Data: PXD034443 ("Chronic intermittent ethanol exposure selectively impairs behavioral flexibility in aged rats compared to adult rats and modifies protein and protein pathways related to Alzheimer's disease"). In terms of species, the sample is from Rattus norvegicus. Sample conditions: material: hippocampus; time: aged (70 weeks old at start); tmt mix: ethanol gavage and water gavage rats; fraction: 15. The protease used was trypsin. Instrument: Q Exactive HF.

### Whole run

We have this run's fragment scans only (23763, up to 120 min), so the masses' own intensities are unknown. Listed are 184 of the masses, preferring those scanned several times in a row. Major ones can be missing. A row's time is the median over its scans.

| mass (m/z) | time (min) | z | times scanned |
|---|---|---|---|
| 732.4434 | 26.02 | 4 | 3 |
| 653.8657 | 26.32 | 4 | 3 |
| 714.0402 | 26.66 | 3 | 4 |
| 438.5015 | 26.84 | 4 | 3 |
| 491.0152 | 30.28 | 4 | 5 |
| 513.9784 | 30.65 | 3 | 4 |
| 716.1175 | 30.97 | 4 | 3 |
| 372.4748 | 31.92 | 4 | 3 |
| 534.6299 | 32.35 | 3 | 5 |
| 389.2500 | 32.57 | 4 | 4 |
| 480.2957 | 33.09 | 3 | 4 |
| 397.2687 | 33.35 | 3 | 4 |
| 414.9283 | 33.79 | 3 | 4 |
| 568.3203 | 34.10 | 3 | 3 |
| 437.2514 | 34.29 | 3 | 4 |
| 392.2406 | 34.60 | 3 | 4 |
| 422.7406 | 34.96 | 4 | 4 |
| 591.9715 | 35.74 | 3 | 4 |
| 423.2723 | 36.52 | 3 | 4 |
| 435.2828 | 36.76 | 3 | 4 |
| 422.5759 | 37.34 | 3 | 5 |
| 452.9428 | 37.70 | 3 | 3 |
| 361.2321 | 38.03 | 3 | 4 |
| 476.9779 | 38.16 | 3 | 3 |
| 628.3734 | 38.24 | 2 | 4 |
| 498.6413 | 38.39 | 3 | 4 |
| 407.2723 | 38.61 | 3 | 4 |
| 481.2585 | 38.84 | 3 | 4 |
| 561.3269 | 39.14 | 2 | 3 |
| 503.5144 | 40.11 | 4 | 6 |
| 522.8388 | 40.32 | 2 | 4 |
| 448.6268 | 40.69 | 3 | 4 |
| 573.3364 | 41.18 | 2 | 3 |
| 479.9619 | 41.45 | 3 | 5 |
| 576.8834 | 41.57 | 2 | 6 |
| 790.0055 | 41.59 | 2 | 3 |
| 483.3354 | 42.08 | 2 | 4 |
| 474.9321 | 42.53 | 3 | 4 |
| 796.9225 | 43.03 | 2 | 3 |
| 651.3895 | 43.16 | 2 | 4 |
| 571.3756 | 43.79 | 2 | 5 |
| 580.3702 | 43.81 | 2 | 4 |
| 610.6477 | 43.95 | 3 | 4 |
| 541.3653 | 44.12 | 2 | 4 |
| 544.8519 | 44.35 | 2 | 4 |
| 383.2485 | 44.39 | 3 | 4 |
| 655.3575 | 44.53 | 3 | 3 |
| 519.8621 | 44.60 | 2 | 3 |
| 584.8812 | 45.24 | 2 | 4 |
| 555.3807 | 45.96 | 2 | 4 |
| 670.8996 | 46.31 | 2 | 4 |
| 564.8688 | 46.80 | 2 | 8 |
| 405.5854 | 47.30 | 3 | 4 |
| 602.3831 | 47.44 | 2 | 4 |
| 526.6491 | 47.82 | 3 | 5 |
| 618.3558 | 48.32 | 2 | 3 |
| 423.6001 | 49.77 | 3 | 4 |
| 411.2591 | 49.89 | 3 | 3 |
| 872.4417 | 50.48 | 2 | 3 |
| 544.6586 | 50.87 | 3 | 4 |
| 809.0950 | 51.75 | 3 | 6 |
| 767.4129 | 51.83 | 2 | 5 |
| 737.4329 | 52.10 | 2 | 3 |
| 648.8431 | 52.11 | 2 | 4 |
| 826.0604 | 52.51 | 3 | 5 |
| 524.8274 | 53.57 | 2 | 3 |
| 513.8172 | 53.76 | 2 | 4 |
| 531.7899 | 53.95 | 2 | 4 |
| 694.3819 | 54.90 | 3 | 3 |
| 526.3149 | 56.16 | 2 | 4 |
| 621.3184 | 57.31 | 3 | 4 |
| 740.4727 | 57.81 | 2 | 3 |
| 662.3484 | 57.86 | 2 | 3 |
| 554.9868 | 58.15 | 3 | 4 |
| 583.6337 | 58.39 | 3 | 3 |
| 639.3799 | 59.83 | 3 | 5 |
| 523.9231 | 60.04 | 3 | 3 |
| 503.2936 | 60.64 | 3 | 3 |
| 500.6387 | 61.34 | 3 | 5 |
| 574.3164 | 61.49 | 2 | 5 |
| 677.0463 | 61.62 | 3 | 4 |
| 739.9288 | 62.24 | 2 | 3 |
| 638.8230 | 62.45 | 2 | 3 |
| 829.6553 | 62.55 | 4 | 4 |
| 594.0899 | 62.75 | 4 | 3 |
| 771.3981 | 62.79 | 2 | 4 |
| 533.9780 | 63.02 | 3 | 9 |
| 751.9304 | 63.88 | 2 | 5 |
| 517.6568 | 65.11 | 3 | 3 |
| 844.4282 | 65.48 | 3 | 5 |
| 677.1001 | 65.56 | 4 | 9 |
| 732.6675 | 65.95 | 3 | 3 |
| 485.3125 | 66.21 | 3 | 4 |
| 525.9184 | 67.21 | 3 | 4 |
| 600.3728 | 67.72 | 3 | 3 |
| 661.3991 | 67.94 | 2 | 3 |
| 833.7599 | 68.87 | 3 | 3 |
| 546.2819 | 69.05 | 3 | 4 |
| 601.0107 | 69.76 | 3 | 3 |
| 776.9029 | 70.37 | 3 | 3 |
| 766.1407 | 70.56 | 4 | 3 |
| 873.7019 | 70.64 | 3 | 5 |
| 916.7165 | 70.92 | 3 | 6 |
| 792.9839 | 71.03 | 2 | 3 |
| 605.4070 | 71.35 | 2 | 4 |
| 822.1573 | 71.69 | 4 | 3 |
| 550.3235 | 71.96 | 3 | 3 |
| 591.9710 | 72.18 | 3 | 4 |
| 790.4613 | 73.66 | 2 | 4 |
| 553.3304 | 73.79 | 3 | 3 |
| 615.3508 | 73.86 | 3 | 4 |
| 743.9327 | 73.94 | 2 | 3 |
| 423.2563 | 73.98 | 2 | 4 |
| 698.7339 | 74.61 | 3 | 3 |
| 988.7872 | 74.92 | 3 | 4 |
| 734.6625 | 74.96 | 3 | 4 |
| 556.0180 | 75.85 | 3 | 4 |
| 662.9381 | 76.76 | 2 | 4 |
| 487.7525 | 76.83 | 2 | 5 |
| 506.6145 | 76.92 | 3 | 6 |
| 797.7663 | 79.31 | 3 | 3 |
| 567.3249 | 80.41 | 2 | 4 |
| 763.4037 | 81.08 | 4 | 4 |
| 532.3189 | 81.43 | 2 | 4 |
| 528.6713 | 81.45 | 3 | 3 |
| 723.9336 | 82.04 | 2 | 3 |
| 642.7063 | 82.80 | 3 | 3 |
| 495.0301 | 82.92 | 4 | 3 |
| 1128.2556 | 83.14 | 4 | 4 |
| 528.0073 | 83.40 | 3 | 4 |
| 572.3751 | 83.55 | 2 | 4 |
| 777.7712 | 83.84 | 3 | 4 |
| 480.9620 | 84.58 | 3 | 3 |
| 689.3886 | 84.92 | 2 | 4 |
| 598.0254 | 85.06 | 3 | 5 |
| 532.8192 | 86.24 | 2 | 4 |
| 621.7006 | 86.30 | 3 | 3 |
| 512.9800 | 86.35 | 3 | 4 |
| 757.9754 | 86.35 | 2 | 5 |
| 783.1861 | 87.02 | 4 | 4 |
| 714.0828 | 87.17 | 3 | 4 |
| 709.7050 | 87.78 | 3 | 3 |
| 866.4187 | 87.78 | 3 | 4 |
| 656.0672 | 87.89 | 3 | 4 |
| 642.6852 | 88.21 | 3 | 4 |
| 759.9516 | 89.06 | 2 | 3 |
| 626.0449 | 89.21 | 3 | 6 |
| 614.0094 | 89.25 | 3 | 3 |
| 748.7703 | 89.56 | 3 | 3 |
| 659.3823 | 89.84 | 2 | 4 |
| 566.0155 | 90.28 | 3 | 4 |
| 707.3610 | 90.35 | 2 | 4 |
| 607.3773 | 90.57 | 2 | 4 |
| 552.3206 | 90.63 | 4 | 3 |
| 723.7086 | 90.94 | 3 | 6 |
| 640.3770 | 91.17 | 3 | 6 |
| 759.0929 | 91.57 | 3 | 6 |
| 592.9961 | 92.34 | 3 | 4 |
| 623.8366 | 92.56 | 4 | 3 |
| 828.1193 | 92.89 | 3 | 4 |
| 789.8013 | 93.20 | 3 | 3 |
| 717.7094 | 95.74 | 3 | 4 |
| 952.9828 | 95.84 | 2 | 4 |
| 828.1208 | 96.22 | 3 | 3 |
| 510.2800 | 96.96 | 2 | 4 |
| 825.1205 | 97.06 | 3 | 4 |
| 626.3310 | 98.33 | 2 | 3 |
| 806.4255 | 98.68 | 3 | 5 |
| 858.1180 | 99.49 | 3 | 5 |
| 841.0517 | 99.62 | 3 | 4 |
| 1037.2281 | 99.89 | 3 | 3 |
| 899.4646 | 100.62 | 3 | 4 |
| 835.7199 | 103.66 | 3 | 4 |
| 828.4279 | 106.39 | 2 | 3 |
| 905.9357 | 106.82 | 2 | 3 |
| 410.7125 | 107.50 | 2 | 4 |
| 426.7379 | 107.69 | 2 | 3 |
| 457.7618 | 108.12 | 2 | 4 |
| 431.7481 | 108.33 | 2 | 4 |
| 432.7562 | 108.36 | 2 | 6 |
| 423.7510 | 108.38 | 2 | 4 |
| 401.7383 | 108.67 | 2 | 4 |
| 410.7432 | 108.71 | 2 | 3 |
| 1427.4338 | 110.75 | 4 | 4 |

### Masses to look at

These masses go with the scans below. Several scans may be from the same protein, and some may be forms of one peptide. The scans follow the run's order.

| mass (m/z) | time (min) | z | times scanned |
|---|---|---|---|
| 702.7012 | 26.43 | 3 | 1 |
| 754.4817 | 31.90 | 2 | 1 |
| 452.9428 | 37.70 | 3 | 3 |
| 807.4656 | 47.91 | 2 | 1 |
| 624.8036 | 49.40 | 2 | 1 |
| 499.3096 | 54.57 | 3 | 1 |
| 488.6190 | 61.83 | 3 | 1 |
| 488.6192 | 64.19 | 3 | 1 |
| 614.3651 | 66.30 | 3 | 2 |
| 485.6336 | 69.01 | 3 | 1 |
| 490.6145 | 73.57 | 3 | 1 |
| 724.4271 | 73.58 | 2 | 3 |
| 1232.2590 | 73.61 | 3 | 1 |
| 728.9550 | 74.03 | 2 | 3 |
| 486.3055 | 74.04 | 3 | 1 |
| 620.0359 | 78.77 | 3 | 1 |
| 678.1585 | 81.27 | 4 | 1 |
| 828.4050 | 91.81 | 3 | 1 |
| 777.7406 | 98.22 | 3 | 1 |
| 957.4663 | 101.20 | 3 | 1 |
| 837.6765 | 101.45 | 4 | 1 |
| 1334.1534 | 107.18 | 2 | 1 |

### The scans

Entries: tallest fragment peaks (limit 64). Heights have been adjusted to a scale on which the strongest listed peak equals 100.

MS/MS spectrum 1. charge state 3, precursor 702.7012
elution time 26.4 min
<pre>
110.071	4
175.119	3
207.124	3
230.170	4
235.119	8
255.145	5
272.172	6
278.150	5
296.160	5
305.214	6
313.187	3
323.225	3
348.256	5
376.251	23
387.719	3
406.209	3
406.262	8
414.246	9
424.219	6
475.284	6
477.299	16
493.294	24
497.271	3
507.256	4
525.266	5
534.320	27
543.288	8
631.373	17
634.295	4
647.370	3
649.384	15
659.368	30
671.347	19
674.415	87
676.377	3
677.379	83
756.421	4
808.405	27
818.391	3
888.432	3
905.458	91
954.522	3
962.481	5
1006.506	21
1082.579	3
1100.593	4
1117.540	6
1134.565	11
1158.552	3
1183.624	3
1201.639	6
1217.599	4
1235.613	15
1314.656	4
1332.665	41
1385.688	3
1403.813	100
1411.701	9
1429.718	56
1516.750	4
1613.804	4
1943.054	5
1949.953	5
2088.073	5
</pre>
Best candidate: (tmtpro)-TSPSPPTQTPHQEAAPR
Posterior probability: 0.99
Matched peaks: 110.071 -> imm(H), 175.119 -> y1, 207.124 -> int(PH-CO), 235.119 -> int(PH), 255.145 -> y2-NH3, 272.172 -> y2, 278.150 -> int(PPT-H2O), 296.160 -> int(PPT), 305.214 -> whole tag, 406.262 -> b1, 414.246 -> y4, 424.219 -> int(PPTQ), 475.284 -> b2-H2O, 493.294 -> b2, 525.266 -> int(PPTQT), 543.288 -> y5, 634.295 -> int(PHQEAA), 649.384 -> a4, 659.368 -> b4-H2O, 671.347 -> y6, 677.379 -> b4, 756.421 -> b5-H2O, 808.405 -> y7, 888.432 -> y8-NH3, 905.458 -> y8, 954.522 -> b7-H2O, 1006.506 -> y9, 1082.579 -> b8-H2O, 1100.593 -> b8, 1117.540 -> y10-NH3, 1134.565 -> y10, 1183.624 -> b9-H2O, 1201.639 -> b9, 1217.599 -> y11-H2O, 1235.613 -> y11, 1314.656 -> y12-H2O, 1332.665 -> y12, 1411.701 -> y13-H2O, 1429.718 -> y13, 1516.750 -> y14, 1613.804 -> y15

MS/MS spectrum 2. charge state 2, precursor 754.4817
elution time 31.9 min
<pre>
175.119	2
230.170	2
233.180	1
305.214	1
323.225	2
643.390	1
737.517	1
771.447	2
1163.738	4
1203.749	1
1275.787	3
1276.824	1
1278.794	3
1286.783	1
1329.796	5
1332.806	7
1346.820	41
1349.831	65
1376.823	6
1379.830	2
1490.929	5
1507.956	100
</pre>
Best candidate: (tmtpro)-K(tmtpro)QAGVAIGR
Posterior probability: 0.90
Matched peaks: 175.119 -> y1, 305.214 -> whole tag, 643.390 -> y7, 737.517 -> b1, 771.447 -> y8, 1163.738 -> b6, 1276.824 -> b7, 1507.956 -> precursor

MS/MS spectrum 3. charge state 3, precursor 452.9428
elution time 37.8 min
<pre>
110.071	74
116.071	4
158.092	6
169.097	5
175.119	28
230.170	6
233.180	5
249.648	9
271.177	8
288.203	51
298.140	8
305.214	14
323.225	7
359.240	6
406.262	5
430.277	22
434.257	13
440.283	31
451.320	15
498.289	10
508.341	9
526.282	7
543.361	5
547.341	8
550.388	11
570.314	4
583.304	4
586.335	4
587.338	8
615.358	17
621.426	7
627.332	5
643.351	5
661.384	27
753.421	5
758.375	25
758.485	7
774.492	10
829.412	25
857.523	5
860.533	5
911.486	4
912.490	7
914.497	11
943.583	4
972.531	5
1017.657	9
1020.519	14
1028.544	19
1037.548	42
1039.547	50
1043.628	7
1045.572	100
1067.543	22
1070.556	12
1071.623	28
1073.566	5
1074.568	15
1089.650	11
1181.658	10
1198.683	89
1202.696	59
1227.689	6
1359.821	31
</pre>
Best candidate: unidentified

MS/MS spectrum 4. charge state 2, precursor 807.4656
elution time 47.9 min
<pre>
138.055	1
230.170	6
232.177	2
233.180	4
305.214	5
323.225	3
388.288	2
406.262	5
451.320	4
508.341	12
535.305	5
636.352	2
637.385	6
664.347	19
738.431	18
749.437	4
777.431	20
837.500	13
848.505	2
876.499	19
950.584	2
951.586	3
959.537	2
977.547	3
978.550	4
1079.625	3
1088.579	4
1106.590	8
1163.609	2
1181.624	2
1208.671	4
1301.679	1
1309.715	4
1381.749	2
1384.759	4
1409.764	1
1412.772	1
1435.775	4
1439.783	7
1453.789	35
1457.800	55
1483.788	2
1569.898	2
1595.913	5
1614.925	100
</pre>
Best candidate: (tmtpro)-TEEIVTEGK(tmtpro)
Posterior probability: 0.99
Matched peaks: 305.214 -> whole tag, 406.262 -> b1, 451.320 -> y1, 508.341 -> y2, 535.305 -> b2, 636.352 -> a3, 637.385 -> y3, 664.347 -> b3, 738.431 -> y4, 749.437 -> a4, 777.431 -> b4, 837.500 -> y5, 848.505 -> a5, 876.499 -> b5, 950.584 -> y6, 959.537 -> b6-H2O, 977.547 -> b6, 978.550 -> b6 M+1, 1079.625 -> y7, 1088.579 -> b7-H2O, 1106.590 -> b7, 1163.609 -> b8, 1208.671 -> y8

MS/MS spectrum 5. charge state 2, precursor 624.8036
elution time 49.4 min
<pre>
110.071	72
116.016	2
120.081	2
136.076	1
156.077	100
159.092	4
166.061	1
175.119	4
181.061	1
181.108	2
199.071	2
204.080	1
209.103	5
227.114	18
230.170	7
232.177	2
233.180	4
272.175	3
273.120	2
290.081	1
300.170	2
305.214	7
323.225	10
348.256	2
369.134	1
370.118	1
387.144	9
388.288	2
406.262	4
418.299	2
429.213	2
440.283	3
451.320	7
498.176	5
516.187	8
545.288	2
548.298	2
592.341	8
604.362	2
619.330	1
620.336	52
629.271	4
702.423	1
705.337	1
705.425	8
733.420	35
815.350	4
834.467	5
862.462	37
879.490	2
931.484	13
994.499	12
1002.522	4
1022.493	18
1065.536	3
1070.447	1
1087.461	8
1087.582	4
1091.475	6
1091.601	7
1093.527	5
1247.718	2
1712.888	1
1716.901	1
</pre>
Best candidate: (tmtpro)-EWIEC(cam)AH
Posterior probability: 0.99
Matched peaks: 110.071 -> imm(H), 156.077 -> y1, 159.092 -> imm(W), 209.103 -> y2-H2O, 227.114 -> y2, 272.175 -> int(WI-CO), 290.081 -> int(EC(cam)), 300.170 -> int(WI), 305.214 -> whole tag, 369.134 -> y3-H2O, 387.144 -> y3, 406.262 -> a1, 429.213 -> int(WIE), 498.176 -> y4-H2O, 516.187 -> y4, 592.341 -> a2, 620.336 -> b2, 629.271 -> y5, 705.425 -> a3, 733.420 -> b3, 815.350 -> y6, 834.467 -> a4, 862.462 -> b4, 994.499 -> a5, 1022.493 -> b5, 1065.536 -> a6, 1093.527 -> b6

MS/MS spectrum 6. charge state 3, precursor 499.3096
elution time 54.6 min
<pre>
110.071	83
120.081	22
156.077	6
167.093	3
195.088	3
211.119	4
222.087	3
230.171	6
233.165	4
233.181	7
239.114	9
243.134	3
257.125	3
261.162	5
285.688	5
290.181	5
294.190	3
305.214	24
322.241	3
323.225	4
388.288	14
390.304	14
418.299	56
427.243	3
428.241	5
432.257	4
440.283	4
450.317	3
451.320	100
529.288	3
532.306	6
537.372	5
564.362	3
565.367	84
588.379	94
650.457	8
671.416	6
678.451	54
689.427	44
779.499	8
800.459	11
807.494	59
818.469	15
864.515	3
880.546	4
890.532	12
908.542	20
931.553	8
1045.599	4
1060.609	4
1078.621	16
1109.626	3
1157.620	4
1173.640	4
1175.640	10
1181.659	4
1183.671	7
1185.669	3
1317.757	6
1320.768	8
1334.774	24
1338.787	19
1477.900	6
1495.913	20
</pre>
Best candidate: (tmtpro)-IFLETHK(tmtpro)
Posterior probability: 0.99
Matched peaks: 110.071 -> imm(H), 120.081 -> imm(F), 211.119 -> int(TH-CO), 239.114 -> int(TH), 243.134 -> int(LE), 305.214 -> whole tag, 390.304 -> a1, 418.299 -> b1, 451.320 -> y1, 537.372 -> a2, 565.367 -> b2, 588.379 -> y2, 650.457 -> a3, 671.416 -> y3-H2O, 678.451 -> b3, 689.427 -> y3, 779.499 -> a4, 800.459 -> y4-H2O, 807.494 -> b4, 818.469 -> y4, 880.546 -> a5, 890.532 -> b5-H2O, 908.542 -> b5, 931.553 -> y5, 1045.599 -> b6, 1060.609 -> y6-H2O, 1078.621 -> y6, 1495.913 -> precursor

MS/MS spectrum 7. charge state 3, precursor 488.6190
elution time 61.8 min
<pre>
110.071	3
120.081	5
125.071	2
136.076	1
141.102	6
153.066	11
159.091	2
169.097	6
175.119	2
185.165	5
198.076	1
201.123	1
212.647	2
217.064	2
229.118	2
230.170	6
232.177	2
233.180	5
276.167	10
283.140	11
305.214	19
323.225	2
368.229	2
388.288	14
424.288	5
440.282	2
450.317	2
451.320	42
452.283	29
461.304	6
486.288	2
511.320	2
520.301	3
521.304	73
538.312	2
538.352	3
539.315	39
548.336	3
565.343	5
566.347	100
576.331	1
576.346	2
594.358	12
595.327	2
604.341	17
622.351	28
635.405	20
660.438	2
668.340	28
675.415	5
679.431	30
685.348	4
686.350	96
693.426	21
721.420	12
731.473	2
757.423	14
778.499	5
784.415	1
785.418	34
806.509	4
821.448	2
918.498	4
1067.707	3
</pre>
Best candidate: (tmtpro)-FSM(ox)VIDK(tmtpro)
Posterior probability: 0.99
Matched peaks: 120.081 -> imm(F), 201.123 -> int(ID-CO), 229.118 -> int(ID), 305.214 -> whole tag, 424.288 -> a1, 451.320 -> y1, 452.283 -> b1, 511.320 -> a2, 521.304 -> b2-H2O, 539.315 -> b2, 548.336 -> y2-H2O, 566.347 -> y2, 622.351 -> b3-CH4SO, 668.340 -> b3-H2O, 679.431 -> y3, 686.350 -> b3, 721.420 -> b4-CH4SO, 757.423 -> a4, 778.499 -> y4, 785.418 -> b4

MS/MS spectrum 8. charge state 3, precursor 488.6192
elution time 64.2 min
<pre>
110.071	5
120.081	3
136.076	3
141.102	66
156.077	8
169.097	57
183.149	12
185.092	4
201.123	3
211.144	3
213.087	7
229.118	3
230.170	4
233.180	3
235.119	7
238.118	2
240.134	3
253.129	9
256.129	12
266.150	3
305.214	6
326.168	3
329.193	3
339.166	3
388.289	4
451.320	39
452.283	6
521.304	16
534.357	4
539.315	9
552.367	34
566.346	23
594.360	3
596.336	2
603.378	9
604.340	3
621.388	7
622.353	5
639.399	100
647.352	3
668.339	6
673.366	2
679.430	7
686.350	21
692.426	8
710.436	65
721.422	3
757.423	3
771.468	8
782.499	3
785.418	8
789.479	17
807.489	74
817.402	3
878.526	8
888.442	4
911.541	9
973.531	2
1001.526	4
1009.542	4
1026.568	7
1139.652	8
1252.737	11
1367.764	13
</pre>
The same precursor as scan 7, but 2 min later. Shared peaks include that scan's b1, b2, b3, b4, y1, y2 and y3.
Best candidate: (tmtpro)-FSM(ox)VIDK(tmtpro)
Posterior probability: 0.99
Matched peaks: 120.081 -> imm(F), 305.214 -> whole tag, 451.320 -> y1, 452.283 -> b1, 521.304 -> b2-H2O, 539.315 -> b2, 566.346 -> y2, 622.353 -> b3-CH4SO, 668.339 -> b3-H2O, 679.430 -> y3, 686.350 -> b3, 721.422 -> b4-CH4SO, 757.423 -> a4, 785.418 -> b4

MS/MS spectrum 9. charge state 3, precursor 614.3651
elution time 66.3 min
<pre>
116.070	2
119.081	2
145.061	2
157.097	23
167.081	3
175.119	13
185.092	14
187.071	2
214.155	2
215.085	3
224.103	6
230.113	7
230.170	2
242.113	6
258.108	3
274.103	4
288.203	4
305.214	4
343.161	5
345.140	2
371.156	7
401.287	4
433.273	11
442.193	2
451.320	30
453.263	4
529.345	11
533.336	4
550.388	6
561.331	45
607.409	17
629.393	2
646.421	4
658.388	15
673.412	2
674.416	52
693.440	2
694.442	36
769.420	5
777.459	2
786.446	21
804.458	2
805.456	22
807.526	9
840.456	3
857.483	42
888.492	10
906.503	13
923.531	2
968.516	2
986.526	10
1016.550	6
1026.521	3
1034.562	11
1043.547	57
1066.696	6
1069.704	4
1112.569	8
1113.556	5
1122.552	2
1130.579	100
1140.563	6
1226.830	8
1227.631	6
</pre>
Best candidate: (tmtpro)-QQLMTQISGVK(tmtpro)
Posterior probability: 0.99
Matched peaks: 305.214 -> whole tag, 433.273 -> b1, 451.320 -> y1, 533.336 -> a2, 550.388 -> y2, 561.331 -> b2, 607.409 -> y3, 646.421 -> a3, 674.416 -> b3, 694.442 -> y4, 777.459 -> a4, 805.456 -> b4, 807.526 -> y5, 888.492 -> b5-H2O, 906.503 -> b5, 1016.550 -> b6-H2O, 1034.562 -> b6

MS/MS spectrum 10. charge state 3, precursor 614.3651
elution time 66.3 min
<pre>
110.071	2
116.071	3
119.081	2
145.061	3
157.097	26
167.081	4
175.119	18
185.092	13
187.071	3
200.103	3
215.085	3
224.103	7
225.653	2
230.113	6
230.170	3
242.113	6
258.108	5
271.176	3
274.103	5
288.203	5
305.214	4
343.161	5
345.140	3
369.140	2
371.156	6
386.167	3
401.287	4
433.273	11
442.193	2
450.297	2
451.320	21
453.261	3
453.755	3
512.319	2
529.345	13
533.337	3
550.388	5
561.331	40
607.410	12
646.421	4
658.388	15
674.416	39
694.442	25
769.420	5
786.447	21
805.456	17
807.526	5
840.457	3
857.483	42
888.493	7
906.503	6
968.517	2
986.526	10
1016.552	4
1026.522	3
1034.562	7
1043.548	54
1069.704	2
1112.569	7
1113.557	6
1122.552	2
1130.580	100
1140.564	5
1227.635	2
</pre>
Same precursor as scan 9 and at about the same time. Recurring here: scan 9's b4, b5, b6, y1, y2, y3, y4 and y5.
Best candidate: (tmtpro)-QQLMTQISGVK(tmtpro)
Posterior probability: 0.99
Matched peaks: 305.214 -> whole tag, 433.273 -> b1, 451.320 -> y1, 533.337 -> a2, 550.388 -> y2, 561.331 -> b2, 607.410 -> y3, 646.421 -> a3, 674.416 -> b3, 694.442 -> y4, 805.456 -> b4, 807.526 -> y5, 888.493 -> b5-H2O, 906.503 -> b5, 1016.552 -> b6-H2O, 1034.562 -> b6

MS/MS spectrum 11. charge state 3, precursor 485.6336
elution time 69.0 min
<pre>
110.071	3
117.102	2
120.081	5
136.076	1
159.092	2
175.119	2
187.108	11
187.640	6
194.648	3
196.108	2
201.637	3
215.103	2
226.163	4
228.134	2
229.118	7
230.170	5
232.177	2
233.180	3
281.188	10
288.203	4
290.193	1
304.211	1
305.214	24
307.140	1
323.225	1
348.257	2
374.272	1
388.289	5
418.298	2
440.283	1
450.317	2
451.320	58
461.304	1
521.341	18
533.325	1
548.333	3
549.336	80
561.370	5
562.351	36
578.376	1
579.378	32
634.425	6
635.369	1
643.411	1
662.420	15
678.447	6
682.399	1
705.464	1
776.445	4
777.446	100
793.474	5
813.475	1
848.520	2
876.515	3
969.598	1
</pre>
Best candidate: (tmtpro)-PFLDVQK(tmtpro)
Posterior probability: 0.99
Matched peaks: 120.081 -> imm(F), 187.108 -> int(DV-CO), 215.103 -> int(DV), 226.163 -> y1(2+), 228.134 -> int(VQ), 229.118 -> int(LD), 290.193 -> y2(2+), 305.214 -> whole tag, 374.272 -> a1, 451.320 -> y1, 521.341 -> a2, 549.336 -> b2, 561.370 -> y2-H2O, 562.351 -> y2-NH3, 579.378 -> y2, 634.425 -> a3, 662.420 -> b3, 678.447 -> y3, 776.445 -> y4-NH3, 777.446 -> b4, 793.474 -> y4, 848.520 -> a5, 876.515 -> b5

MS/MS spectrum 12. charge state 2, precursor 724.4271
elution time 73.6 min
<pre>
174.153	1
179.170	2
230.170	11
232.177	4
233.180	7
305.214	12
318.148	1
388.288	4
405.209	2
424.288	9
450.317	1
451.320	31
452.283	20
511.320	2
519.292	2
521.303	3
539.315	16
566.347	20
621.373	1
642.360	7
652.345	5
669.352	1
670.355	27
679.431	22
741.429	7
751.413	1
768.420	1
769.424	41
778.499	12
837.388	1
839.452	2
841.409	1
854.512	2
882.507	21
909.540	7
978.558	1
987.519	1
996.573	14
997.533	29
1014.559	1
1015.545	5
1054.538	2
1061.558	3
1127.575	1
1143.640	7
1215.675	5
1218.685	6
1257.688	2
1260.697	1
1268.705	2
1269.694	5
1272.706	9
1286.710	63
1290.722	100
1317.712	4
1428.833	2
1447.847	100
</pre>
Relative to scan 7, this peptide measures about 16.00 Da lighter. Recurring here: that scan's b1, b2, y1, y2, y3 and y4. Moved by the same mass: that scan's b3 to 670.355, b4 to 769.424.
Best candidate: (tmtpro)-FSMVIDK(tmtpro)
Posterior probability: 0.99
Matched peaks: 305.214 -> whole tag, 318.148 -> int(SMV), 424.288 -> a1, 451.320 -> y1, 452.283 -> b1, 511.320 -> a2, 521.303 -> b2-H2O, 539.315 -> b2, 566.347 -> y2, 642.360 -> a3, 652.345 -> b3-H2O, 670.355 -> b3, 679.431 -> y3, 741.429 -> a4, 751.413 -> b4-H2O, 769.424 -> b4, 778.499 -> y4, 854.512 -> a5, 882.507 -> b5, 909.540 -> y5, 978.558 -> y6-H2O, 996.573 -> y6, 997.533 -> b6, 1447.847 -> precursor

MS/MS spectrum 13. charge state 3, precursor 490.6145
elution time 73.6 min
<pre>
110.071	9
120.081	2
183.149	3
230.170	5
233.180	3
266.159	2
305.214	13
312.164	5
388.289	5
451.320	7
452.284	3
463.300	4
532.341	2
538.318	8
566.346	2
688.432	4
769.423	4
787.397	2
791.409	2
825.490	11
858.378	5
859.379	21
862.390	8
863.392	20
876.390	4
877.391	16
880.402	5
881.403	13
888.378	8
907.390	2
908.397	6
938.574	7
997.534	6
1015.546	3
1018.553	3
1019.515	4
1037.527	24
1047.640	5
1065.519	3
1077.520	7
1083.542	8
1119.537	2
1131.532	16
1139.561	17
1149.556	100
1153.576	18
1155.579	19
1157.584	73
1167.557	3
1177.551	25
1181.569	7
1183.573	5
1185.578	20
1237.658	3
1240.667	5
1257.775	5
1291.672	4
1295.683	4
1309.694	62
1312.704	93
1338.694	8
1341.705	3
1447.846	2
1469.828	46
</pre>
Best candidate: not identified

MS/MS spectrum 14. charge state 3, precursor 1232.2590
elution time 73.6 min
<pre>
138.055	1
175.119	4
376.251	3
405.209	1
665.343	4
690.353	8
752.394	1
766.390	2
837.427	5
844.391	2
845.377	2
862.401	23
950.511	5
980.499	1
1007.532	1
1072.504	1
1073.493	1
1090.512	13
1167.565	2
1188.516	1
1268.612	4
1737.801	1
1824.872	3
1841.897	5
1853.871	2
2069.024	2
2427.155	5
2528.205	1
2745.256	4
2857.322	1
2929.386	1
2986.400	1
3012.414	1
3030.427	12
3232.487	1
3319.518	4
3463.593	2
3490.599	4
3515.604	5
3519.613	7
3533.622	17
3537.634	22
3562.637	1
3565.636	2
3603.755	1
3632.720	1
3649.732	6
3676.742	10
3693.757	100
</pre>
Best candidate: (tmtpro)-ASSDTAIGC(cam)TPC(cam)TGGLPANIQLDIDGDRETER
Posterior probability: 0.99
Matched peaks: 175.119 -> y1, 376.251 -> b1, 405.209 -> y3, 665.343 -> b4, 690.353 -> y5, 766.390 -> b5, 837.427 -> b6, 844.391 -> y7-H2O, 845.377 -> y7-NH3, 862.401 -> y7, 950.511 -> b7, 1007.532 -> b8, 1072.504 -> y9-H2O, 1073.493 -> y9-NH3, 1090.512 -> y9, 1167.565 -> b9, 1188.516 -> y10-NH3, 1268.612 -> b10, 1824.872 -> y16-NH3, 1841.897 -> y16, 1853.871 -> b16, 2069.024 -> y19, 2427.155 -> y22, 2528.205 -> y23, 2745.256 -> y25, 2929.386 -> y27, 3012.414 -> y28-H2O, 3030.427 -> y28, 3232.487 -> y30, 3319.518 -> y31

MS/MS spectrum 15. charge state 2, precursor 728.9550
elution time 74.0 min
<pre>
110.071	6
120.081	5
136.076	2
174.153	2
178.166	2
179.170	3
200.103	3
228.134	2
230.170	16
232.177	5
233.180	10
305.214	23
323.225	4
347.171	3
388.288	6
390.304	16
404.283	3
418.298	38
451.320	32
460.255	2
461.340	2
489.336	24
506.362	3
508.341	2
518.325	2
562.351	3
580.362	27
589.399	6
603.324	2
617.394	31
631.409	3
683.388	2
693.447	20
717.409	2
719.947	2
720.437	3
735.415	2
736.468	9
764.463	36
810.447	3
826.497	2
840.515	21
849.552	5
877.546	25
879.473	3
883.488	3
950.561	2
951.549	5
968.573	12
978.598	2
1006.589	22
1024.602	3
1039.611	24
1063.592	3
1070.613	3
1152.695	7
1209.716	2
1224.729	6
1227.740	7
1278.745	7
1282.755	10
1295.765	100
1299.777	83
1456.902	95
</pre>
Best candidate: (tmtpro)-LAQFIEK(tmtpro)
Posterior probability: 0.99
Matched peaks: 120.081 -> imm(F), 200.103 -> int(AQ), 305.214 -> whole tag, 347.171 -> int(AQF), 390.304 -> a1, 418.298 -> b1, 451.320 -> y1, 460.255 -> int(AQFI), 461.340 -> a2, 489.336 -> b2, 562.351 -> y2-H2O, 580.362 -> y2, 589.399 -> a3, 617.394 -> b3, 693.447 -> y3, 719.947 -> precursor-H2O(2+), 720.437 -> precursor-NH3(2+), 736.468 -> a4, 764.463 -> b4, 840.515 -> y4, 849.552 -> a5, 877.546 -> b5, 950.561 -> y5-H2O, 951.549 -> y5-NH3, 968.573 -> y5, 978.598 -> a6, 1006.589 -> b6, 1039.611 -> y6, 1456.902 -> precursor

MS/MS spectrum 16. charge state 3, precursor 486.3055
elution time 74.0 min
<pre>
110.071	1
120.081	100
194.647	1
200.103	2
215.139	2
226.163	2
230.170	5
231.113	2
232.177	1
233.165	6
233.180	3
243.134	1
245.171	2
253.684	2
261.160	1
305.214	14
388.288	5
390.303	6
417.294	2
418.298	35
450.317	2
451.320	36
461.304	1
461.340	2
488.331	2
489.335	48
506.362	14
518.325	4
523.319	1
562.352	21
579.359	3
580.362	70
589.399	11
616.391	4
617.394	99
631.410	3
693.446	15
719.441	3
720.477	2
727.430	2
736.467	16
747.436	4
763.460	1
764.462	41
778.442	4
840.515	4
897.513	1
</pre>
The same neutral mass as scan 15, at another charge and at about the same time. Recurring here: scan 15's b1, b2, b3, b4, y1, y2, y3 and y4.
Best candidate: (tmtpro)-LAQFIEK(tmtpro)
Posterior probability: 0.99
Matched peaks: 120.081 -> imm(F), 200.103 -> int(AQ), 215.139 -> int(IE-CO), 226.163 -> y1(2+), 233.165 -> int(FI-CO), 243.134 -> int(IE), 261.160 -> int(FI), 305.214 -> whole tag, 390.303 -> a1, 418.298 -> b1, 451.320 -> y1, 461.340 -> a2, 489.335 -> b2, 562.352 -> y2-H2O, 580.362 -> y2, 589.399 -> a3, 617.394 -> b3, 693.446 -> y3, 736.467 -> a4, 747.436 -> b4-NH3, 764.462 -> b4, 840.515 -> y4

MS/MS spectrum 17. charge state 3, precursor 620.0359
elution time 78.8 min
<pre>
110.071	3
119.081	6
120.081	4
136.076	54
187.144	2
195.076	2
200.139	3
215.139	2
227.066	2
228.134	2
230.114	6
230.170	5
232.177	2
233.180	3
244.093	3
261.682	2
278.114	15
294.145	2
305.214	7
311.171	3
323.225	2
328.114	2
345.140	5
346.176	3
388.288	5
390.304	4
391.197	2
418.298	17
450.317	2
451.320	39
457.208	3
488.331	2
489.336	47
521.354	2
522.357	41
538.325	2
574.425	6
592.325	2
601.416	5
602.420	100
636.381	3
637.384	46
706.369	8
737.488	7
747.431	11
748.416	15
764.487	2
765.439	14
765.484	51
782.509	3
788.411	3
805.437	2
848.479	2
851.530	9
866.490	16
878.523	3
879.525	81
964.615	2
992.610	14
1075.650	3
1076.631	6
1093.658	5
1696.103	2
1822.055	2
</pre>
Best candidate: (tmtpro)-LALYNLTQDAK(tmtpro)
Posterior probability: 0.99
Matched peaks: 136.076 -> imm(Y), 187.144 -> int(LT-CO), 200.139 -> int(NL-CO), 215.139 -> int(LT), 228.134 -> int(NL), 230.114 -> int(TQ), 244.093 -> int(QD), 261.682 -> y2(2+), 278.114 -> int(YN), 305.214 -> whole tag, 345.140 -> int(TQD), 390.304 -> a1, 391.197 -> int(LYN), 418.298 -> b1, 451.320 -> y1, 489.336 -> b2, 522.357 -> y2, 574.425 -> a3, 602.420 -> b3, 637.384 -> y3, 737.488 -> a4, 747.431 -> y4-H2O, 748.416 -> y4-NH3, 765.439 -> y4, 765.484 -> b4, 848.479 -> y5-H2O, 851.530 -> a5, 866.490 -> y5, 879.525 -> b5, 964.615 -> a6, 992.610 -> b6, 1075.650 -> b7-H2O, 1076.631 -> b7-NH3, 1093.658 -> b7

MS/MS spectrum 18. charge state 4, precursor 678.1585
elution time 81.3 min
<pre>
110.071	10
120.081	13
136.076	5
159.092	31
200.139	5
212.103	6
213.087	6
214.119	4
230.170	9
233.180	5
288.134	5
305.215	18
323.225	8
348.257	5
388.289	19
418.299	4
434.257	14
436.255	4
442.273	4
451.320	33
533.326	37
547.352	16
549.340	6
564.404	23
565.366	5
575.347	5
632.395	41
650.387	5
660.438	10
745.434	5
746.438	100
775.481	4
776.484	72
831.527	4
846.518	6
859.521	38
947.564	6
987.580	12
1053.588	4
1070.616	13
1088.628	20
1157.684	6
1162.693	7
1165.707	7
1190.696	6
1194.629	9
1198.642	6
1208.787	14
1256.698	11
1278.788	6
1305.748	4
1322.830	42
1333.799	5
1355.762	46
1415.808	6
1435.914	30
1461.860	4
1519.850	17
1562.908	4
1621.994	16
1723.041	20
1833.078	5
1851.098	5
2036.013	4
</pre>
Best candidate: (tmtpro)-EVVNIQTWINK(tmtpro)PDIK(tmtpro)
Posterior probability: 0.99
Matched peaks: 159.092 -> imm(W), 213.087 -> int(PD), 214.119 -> int(VN), 288.134 -> int(TW), 305.215 -> whole tag, 434.257 -> b1, 451.320 -> y1, 533.326 -> b2, 547.352 -> int(NK(tmtpro)), 564.404 -> y2, 632.395 -> b3, 660.438 -> int(INK(tmtpro)), 746.438 -> b4, 776.484 -> y4, 831.527 -> a5, 846.518 -> int(WINK(tmtpro)), 859.521 -> b5, 987.580 -> b6, 1070.616 -> b7-H2O, 1088.628 -> b7, 1208.787 -> y5, 1256.698 -> b8-H2O, 1322.830 -> y6, 1435.914 -> y7, 1621.994 -> y8, 1723.041 -> y9, 1833.078 -> y10-H2O, 1851.098 -> y10

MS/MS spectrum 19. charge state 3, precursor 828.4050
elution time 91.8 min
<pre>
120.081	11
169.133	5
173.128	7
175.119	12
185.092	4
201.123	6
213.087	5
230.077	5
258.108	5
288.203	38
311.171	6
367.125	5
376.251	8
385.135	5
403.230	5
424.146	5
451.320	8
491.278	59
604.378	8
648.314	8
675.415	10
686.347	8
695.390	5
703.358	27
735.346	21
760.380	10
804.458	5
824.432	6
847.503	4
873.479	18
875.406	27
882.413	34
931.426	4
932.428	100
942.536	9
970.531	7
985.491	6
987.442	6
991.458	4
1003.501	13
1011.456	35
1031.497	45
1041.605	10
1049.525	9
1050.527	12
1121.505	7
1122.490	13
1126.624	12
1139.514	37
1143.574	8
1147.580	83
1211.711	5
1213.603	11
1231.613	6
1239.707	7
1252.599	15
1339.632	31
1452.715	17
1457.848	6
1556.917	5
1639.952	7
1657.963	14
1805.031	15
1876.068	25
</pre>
Best candidate: (tmtpro)-ADPDGDGVLSLQEFSNMDLR
Posterior probability: 0.99
Matched peaks: 120.081 -> imm(F), 173.128 -> int(LS-CO), 175.119 -> y1, 185.092 -> int(DP-CO), 201.123 -> int(LS), 213.087 -> int(DP), 230.077 -> int(GDG), 258.108 -> int(QE), 288.203 -> y2, 376.251 -> b1, 385.135 -> int(DPDG), 403.230 -> y3, 491.278 -> b2, 648.314 -> y5, 703.358 -> b4, 735.346 -> y6, 760.380 -> b5, 875.406 -> b6, 882.413 -> y7, 932.428 -> b7, 1003.501 -> a8, 1011.456 -> y8, 1031.497 -> b8, 1121.505 -> y9-H2O, 1122.490 -> y9-NH3, 1139.514 -> y9, 1213.603 -> b10-H2O, 1231.613 -> b10, 1252.599 -> y10, 1339.632 -> y11, 1452.715 -> y12

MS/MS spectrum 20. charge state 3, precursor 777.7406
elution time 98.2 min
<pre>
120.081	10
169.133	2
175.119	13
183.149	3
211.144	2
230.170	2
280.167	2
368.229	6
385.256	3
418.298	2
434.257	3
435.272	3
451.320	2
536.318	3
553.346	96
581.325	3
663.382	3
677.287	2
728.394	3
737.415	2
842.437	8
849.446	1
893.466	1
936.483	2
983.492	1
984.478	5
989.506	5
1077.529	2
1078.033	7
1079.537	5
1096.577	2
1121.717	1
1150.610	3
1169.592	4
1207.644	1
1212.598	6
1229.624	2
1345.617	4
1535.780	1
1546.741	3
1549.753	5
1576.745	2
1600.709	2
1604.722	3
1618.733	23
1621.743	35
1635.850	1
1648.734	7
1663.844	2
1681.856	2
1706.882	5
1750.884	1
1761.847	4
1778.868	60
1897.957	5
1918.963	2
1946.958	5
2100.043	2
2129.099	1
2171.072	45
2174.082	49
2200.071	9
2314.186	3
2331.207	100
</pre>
Best candidate: unassigned

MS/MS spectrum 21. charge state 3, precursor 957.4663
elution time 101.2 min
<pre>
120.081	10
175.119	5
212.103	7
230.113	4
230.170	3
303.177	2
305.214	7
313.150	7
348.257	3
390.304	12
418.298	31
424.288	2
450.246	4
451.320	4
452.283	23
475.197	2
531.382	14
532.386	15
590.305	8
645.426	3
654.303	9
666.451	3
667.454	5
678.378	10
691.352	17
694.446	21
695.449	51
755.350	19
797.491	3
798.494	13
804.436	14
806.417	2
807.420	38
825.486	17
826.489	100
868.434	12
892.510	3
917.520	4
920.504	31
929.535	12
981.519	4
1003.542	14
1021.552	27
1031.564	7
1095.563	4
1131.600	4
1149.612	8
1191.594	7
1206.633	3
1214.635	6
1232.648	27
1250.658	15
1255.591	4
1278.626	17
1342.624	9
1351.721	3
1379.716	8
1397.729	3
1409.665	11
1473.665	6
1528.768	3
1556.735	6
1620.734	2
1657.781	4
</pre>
Best candidate: (tmtpro)-FPEELTQTFMSC(cam)NLITGM(ox)FQR
Posterior probability: 0.99
Matched peaks: 120.081 -> imm(F), 175.119 -> y1, 212.103 -> int(TQ-H2O), 230.113 -> int(TQ), 303.177 -> y2, 305.214 -> whole tag, 424.288 -> a1, 450.246 -> y3, 452.283 -> b1, 475.197 -> int(SC(cam)NL), 590.305 -> y5-CH4SO, 654.303 -> y5, 678.378 -> b3, 691.352 -> y6-CH4SO, 755.350 -> y6, 804.436 -> y7-CH4SO, 807.420 -> b4, 868.434 -> y7, 892.510 -> a5, 917.520 -> y8-CH4SO, 920.504 -> b5, 981.519 -> y8, 1003.542 -> b6-H2O, 1021.552 -> b6, 1031.564 -> y9-CH4SO, 1095.563 -> y9, 1131.600 -> b7-H2O, 1149.612 -> b7, 1191.594 -> y10-CH4SO, 1232.648 -> b8-H2O, 1250.658 -> b8, 1255.591 -> y10, 1278.626 -> y11-CH4SO, 1342.624 -> y11, 1379.716 -> b9-H2O, 1397.729 -> b9, 1409.665 -> y12-CH4SO, 1473.665 -> y12, 1528.768 -> b10, 1556.735 -> y13-CH4SO, 1620.734 -> y13, 1657.781 -> y14-CH4SO

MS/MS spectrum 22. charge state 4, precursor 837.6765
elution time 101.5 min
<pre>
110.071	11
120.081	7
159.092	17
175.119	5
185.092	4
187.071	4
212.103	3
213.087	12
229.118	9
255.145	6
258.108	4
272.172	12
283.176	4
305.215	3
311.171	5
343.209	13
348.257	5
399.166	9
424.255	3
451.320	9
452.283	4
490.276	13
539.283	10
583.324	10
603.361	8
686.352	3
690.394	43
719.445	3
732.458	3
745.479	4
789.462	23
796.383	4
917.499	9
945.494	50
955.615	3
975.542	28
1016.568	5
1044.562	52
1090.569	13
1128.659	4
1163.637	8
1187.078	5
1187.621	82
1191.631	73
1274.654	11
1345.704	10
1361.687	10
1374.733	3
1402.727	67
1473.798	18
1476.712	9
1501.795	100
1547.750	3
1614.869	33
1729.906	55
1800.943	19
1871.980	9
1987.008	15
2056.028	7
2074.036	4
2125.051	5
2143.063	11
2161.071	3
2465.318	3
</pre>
Best candidate: (tmtpro)-FMPGAHVFPGGVLDAADSSPDWVSLFAPR
Posterior probability: 0.99
Matched peaks: 110.071 -> imm(H), 120.081 -> imm(F), 159.092 -> imm(W), 175.119 -> y1, 185.092 -> int(SP), 187.071 -> int(DA), 212.103 -> int(PGG), 213.087 -> int(PD), 229.118 -> int(LD), 255.145 -> y2-NH3, 258.108 -> int(DAA), 272.172 -> y2, 305.215 -> whole tag, 311.171 -> int(PGGV), 343.209 -> y3, 399.166 -> int(PDW), 424.255 -> int(PGGVL), 452.283 -> b1, 490.276 -> y4, 539.283 -> int(PGGVLD), 583.324 -> b2, 603.361 -> y5, 690.394 -> y6, 789.462 -> y7, 917.499 -> a6, 945.494 -> b6, 975.542 -> y8, 1016.568 -> a7, 1044.562 -> b7, 1090.569 -> y9, 1163.637 -> a8, 1187.078 -> b21(2+), 1187.621 -> y10, 1191.631 -> b8, 1274.654 -> y11, 1345.704 -> b10, 1361.687 -> y12, 1374.733 -> a11, 1402.727 -> b11, 1473.798 -> a12, 1476.712 -> y13, 1501.795 -> b12, 1547.750 -> y14, 1614.869 -> b13, 1729.906 -> b14, 1800.943 -> b15, 1871.980 -> b16, 1987.008 -> b17, 2056.028 -> b18-H2O, 2074.036 -> b18, 2143.063 -> b19-H2O, 2161.071 -> b19

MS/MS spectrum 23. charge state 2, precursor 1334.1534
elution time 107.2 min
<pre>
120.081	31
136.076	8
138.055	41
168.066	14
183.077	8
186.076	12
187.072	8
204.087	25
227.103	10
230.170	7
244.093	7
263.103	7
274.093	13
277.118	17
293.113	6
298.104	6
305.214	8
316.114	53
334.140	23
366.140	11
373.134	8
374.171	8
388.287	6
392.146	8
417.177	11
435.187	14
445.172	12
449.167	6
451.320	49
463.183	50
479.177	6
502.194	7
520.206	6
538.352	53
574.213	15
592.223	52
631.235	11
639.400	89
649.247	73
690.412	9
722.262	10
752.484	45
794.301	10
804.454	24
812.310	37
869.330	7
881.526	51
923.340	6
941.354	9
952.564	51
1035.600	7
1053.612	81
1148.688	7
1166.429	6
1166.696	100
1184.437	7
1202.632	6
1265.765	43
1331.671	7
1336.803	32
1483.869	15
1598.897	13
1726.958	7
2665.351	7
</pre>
Best candidate: (ac)-SADFEGYEQDFAVLTAEITSK(tmtpro)
Posterior probability: 0.99
Matched peaks: 120.081 -> imm(F), 136.076 -> imm(Y), 183.077 -> b2-H2O, 187.072 -> int(AD), 244.093 -> int(QD), 263.103 -> int(DF), 277.118 -> int(FE), 293.113 -> int(YE), 298.104 -> b3-H2O, 305.214 -> whole tag, 316.114 -> b3, 334.140 -> int(ADF), 373.134 -> int(EQD), 392.146 -> int(DFE), 435.187 -> a4, 445.172 -> b4-H2O, 449.167 -> int(DFEG), 451.320 -> y1, 463.183 -> b4, 479.177 -> int(EGYE), 520.206 -> int(EQDF), 538.352 -> y2, 574.213 -> b5-H2O, 592.223 -> b5, 631.235 -> b6-H2O, 639.400 -> y3, 649.247 -> b6, 752.484 -> y4, 794.301 -> b7-H2O, 812.310 -> b7, 881.526 -> y5, 923.340 -> b8-H2O, 941.354 -> b8, 952.564 -> y6, 1035.600 -> y7-H2O, 1053.612 -> y7, 1148.688 -> y8-H2O, 1166.429 -> b10-H2O, 1166.696 -> y8, 1184.437 -> b10, 1265.765 -> y9, 1336.803 -> y10, 1483.869 -> y11, 1598.897 -> y12, 1726.958 -> y13

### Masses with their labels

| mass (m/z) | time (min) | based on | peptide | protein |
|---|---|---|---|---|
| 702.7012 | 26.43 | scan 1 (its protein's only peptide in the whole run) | (tmtpro)-TSPSPPTQTPHQEAAPR | Slc4a2 (rests on one peptide) |
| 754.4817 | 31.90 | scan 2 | (tmtpro)-K(tmtpro)QAGVAIGR | Phf5a |
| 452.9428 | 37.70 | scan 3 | no label | - |
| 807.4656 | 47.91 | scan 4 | (tmtpro)-TEEIVTEGK(tmtpro) | Nudt19 |
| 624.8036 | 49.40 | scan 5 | (tmtpro)-EWIEC(cam)AH | NADH dehydrogenase [ubiquinone] iron-sulfur protein 5 (A6IS32) |
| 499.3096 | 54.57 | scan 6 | (tmtpro)-IFLETHK(tmtpro) | Pigs |
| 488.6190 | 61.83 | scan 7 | (tmtpro)-FSM(ox)VIDK(tmtpro) | Prdx5 |
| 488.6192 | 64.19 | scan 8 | (tmtpro)-FSM(ox)VIDK(tmtpro) | Prdx5 |
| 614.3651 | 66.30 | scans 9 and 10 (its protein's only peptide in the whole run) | (tmtpro)-QQLMTQISGVK(tmtpro) | Pde4b (rests on one peptide) |
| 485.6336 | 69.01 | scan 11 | (tmtpro)-PFLDVQK(tmtpro) | NADH dehydrogenase [ubiquinone] iron-sulfur protein 5 (A6IS32) |
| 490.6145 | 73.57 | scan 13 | no label | - |
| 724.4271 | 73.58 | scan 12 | (tmtpro)-FSMVIDK(tmtpro) | Prdx5 |
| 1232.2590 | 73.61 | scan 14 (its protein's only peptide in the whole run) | (tmtpro)-ASSDTAIGC(cam)TPC(cam)TGGLPANIQLDIDGDRETER | Rasa3 (rests on one peptide) |
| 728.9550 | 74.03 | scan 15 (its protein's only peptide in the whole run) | (tmtpro)-LAQFIEK(tmtpro) | 4a-hydroxytetrahydrobiopterin dehydratase (A6KAP8) (rests on one peptide) |
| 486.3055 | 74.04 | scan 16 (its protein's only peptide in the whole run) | (tmtpro)-LAQFIEK(tmtpro) | 4a-hydroxytetrahydrobiopterin dehydratase (A6KAP8) (rests on one peptide) |
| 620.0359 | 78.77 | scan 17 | (tmtpro)-LALYNLTQDAK(tmtpro) | Lancl1 |
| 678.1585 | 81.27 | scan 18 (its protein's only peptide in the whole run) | (tmtpro)-EVVNIQTWINK(tmtpro)PDIK(tmtpro) | Tbc1d23 (rests on one peptide) |
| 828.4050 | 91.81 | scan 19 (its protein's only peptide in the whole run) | (tmtpro)-ADPDGDGVLSLQEFSNMDLR | P4htm (rests on one peptide) |
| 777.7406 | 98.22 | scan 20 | no label | - |
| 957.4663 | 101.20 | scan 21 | (tmtpro)-FPEELTQTFMSC(cam)NLITGM(ox)FQR | Eef1g |
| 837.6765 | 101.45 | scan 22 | (tmtpro)-FMPGAHVFPGGVLDAADSSPDWVSLFAPR | Nudt19 |
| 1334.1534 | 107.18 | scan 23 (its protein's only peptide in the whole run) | (ac)-SADFEGYEQDFAVLTAEITSK(tmtpro) | Vti1a (or a close relative) (rests on one peptide) |

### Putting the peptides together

- Scans 4 and 22: 2 peptides of Acyl-coenzyme A diphosphatase NUDT19 (Nudt19, Q6AYD9). These scans cover residues 40-68 and 308-316 of its 357 residues.
- Scans 5 and 11: 2 peptides of NADH dehydrogenase [ubiquinone] iron-sulfur protein 5 (rCG_31129, A6IS32). These scans cover residues 42-48 and 79-85 of its 146 residues.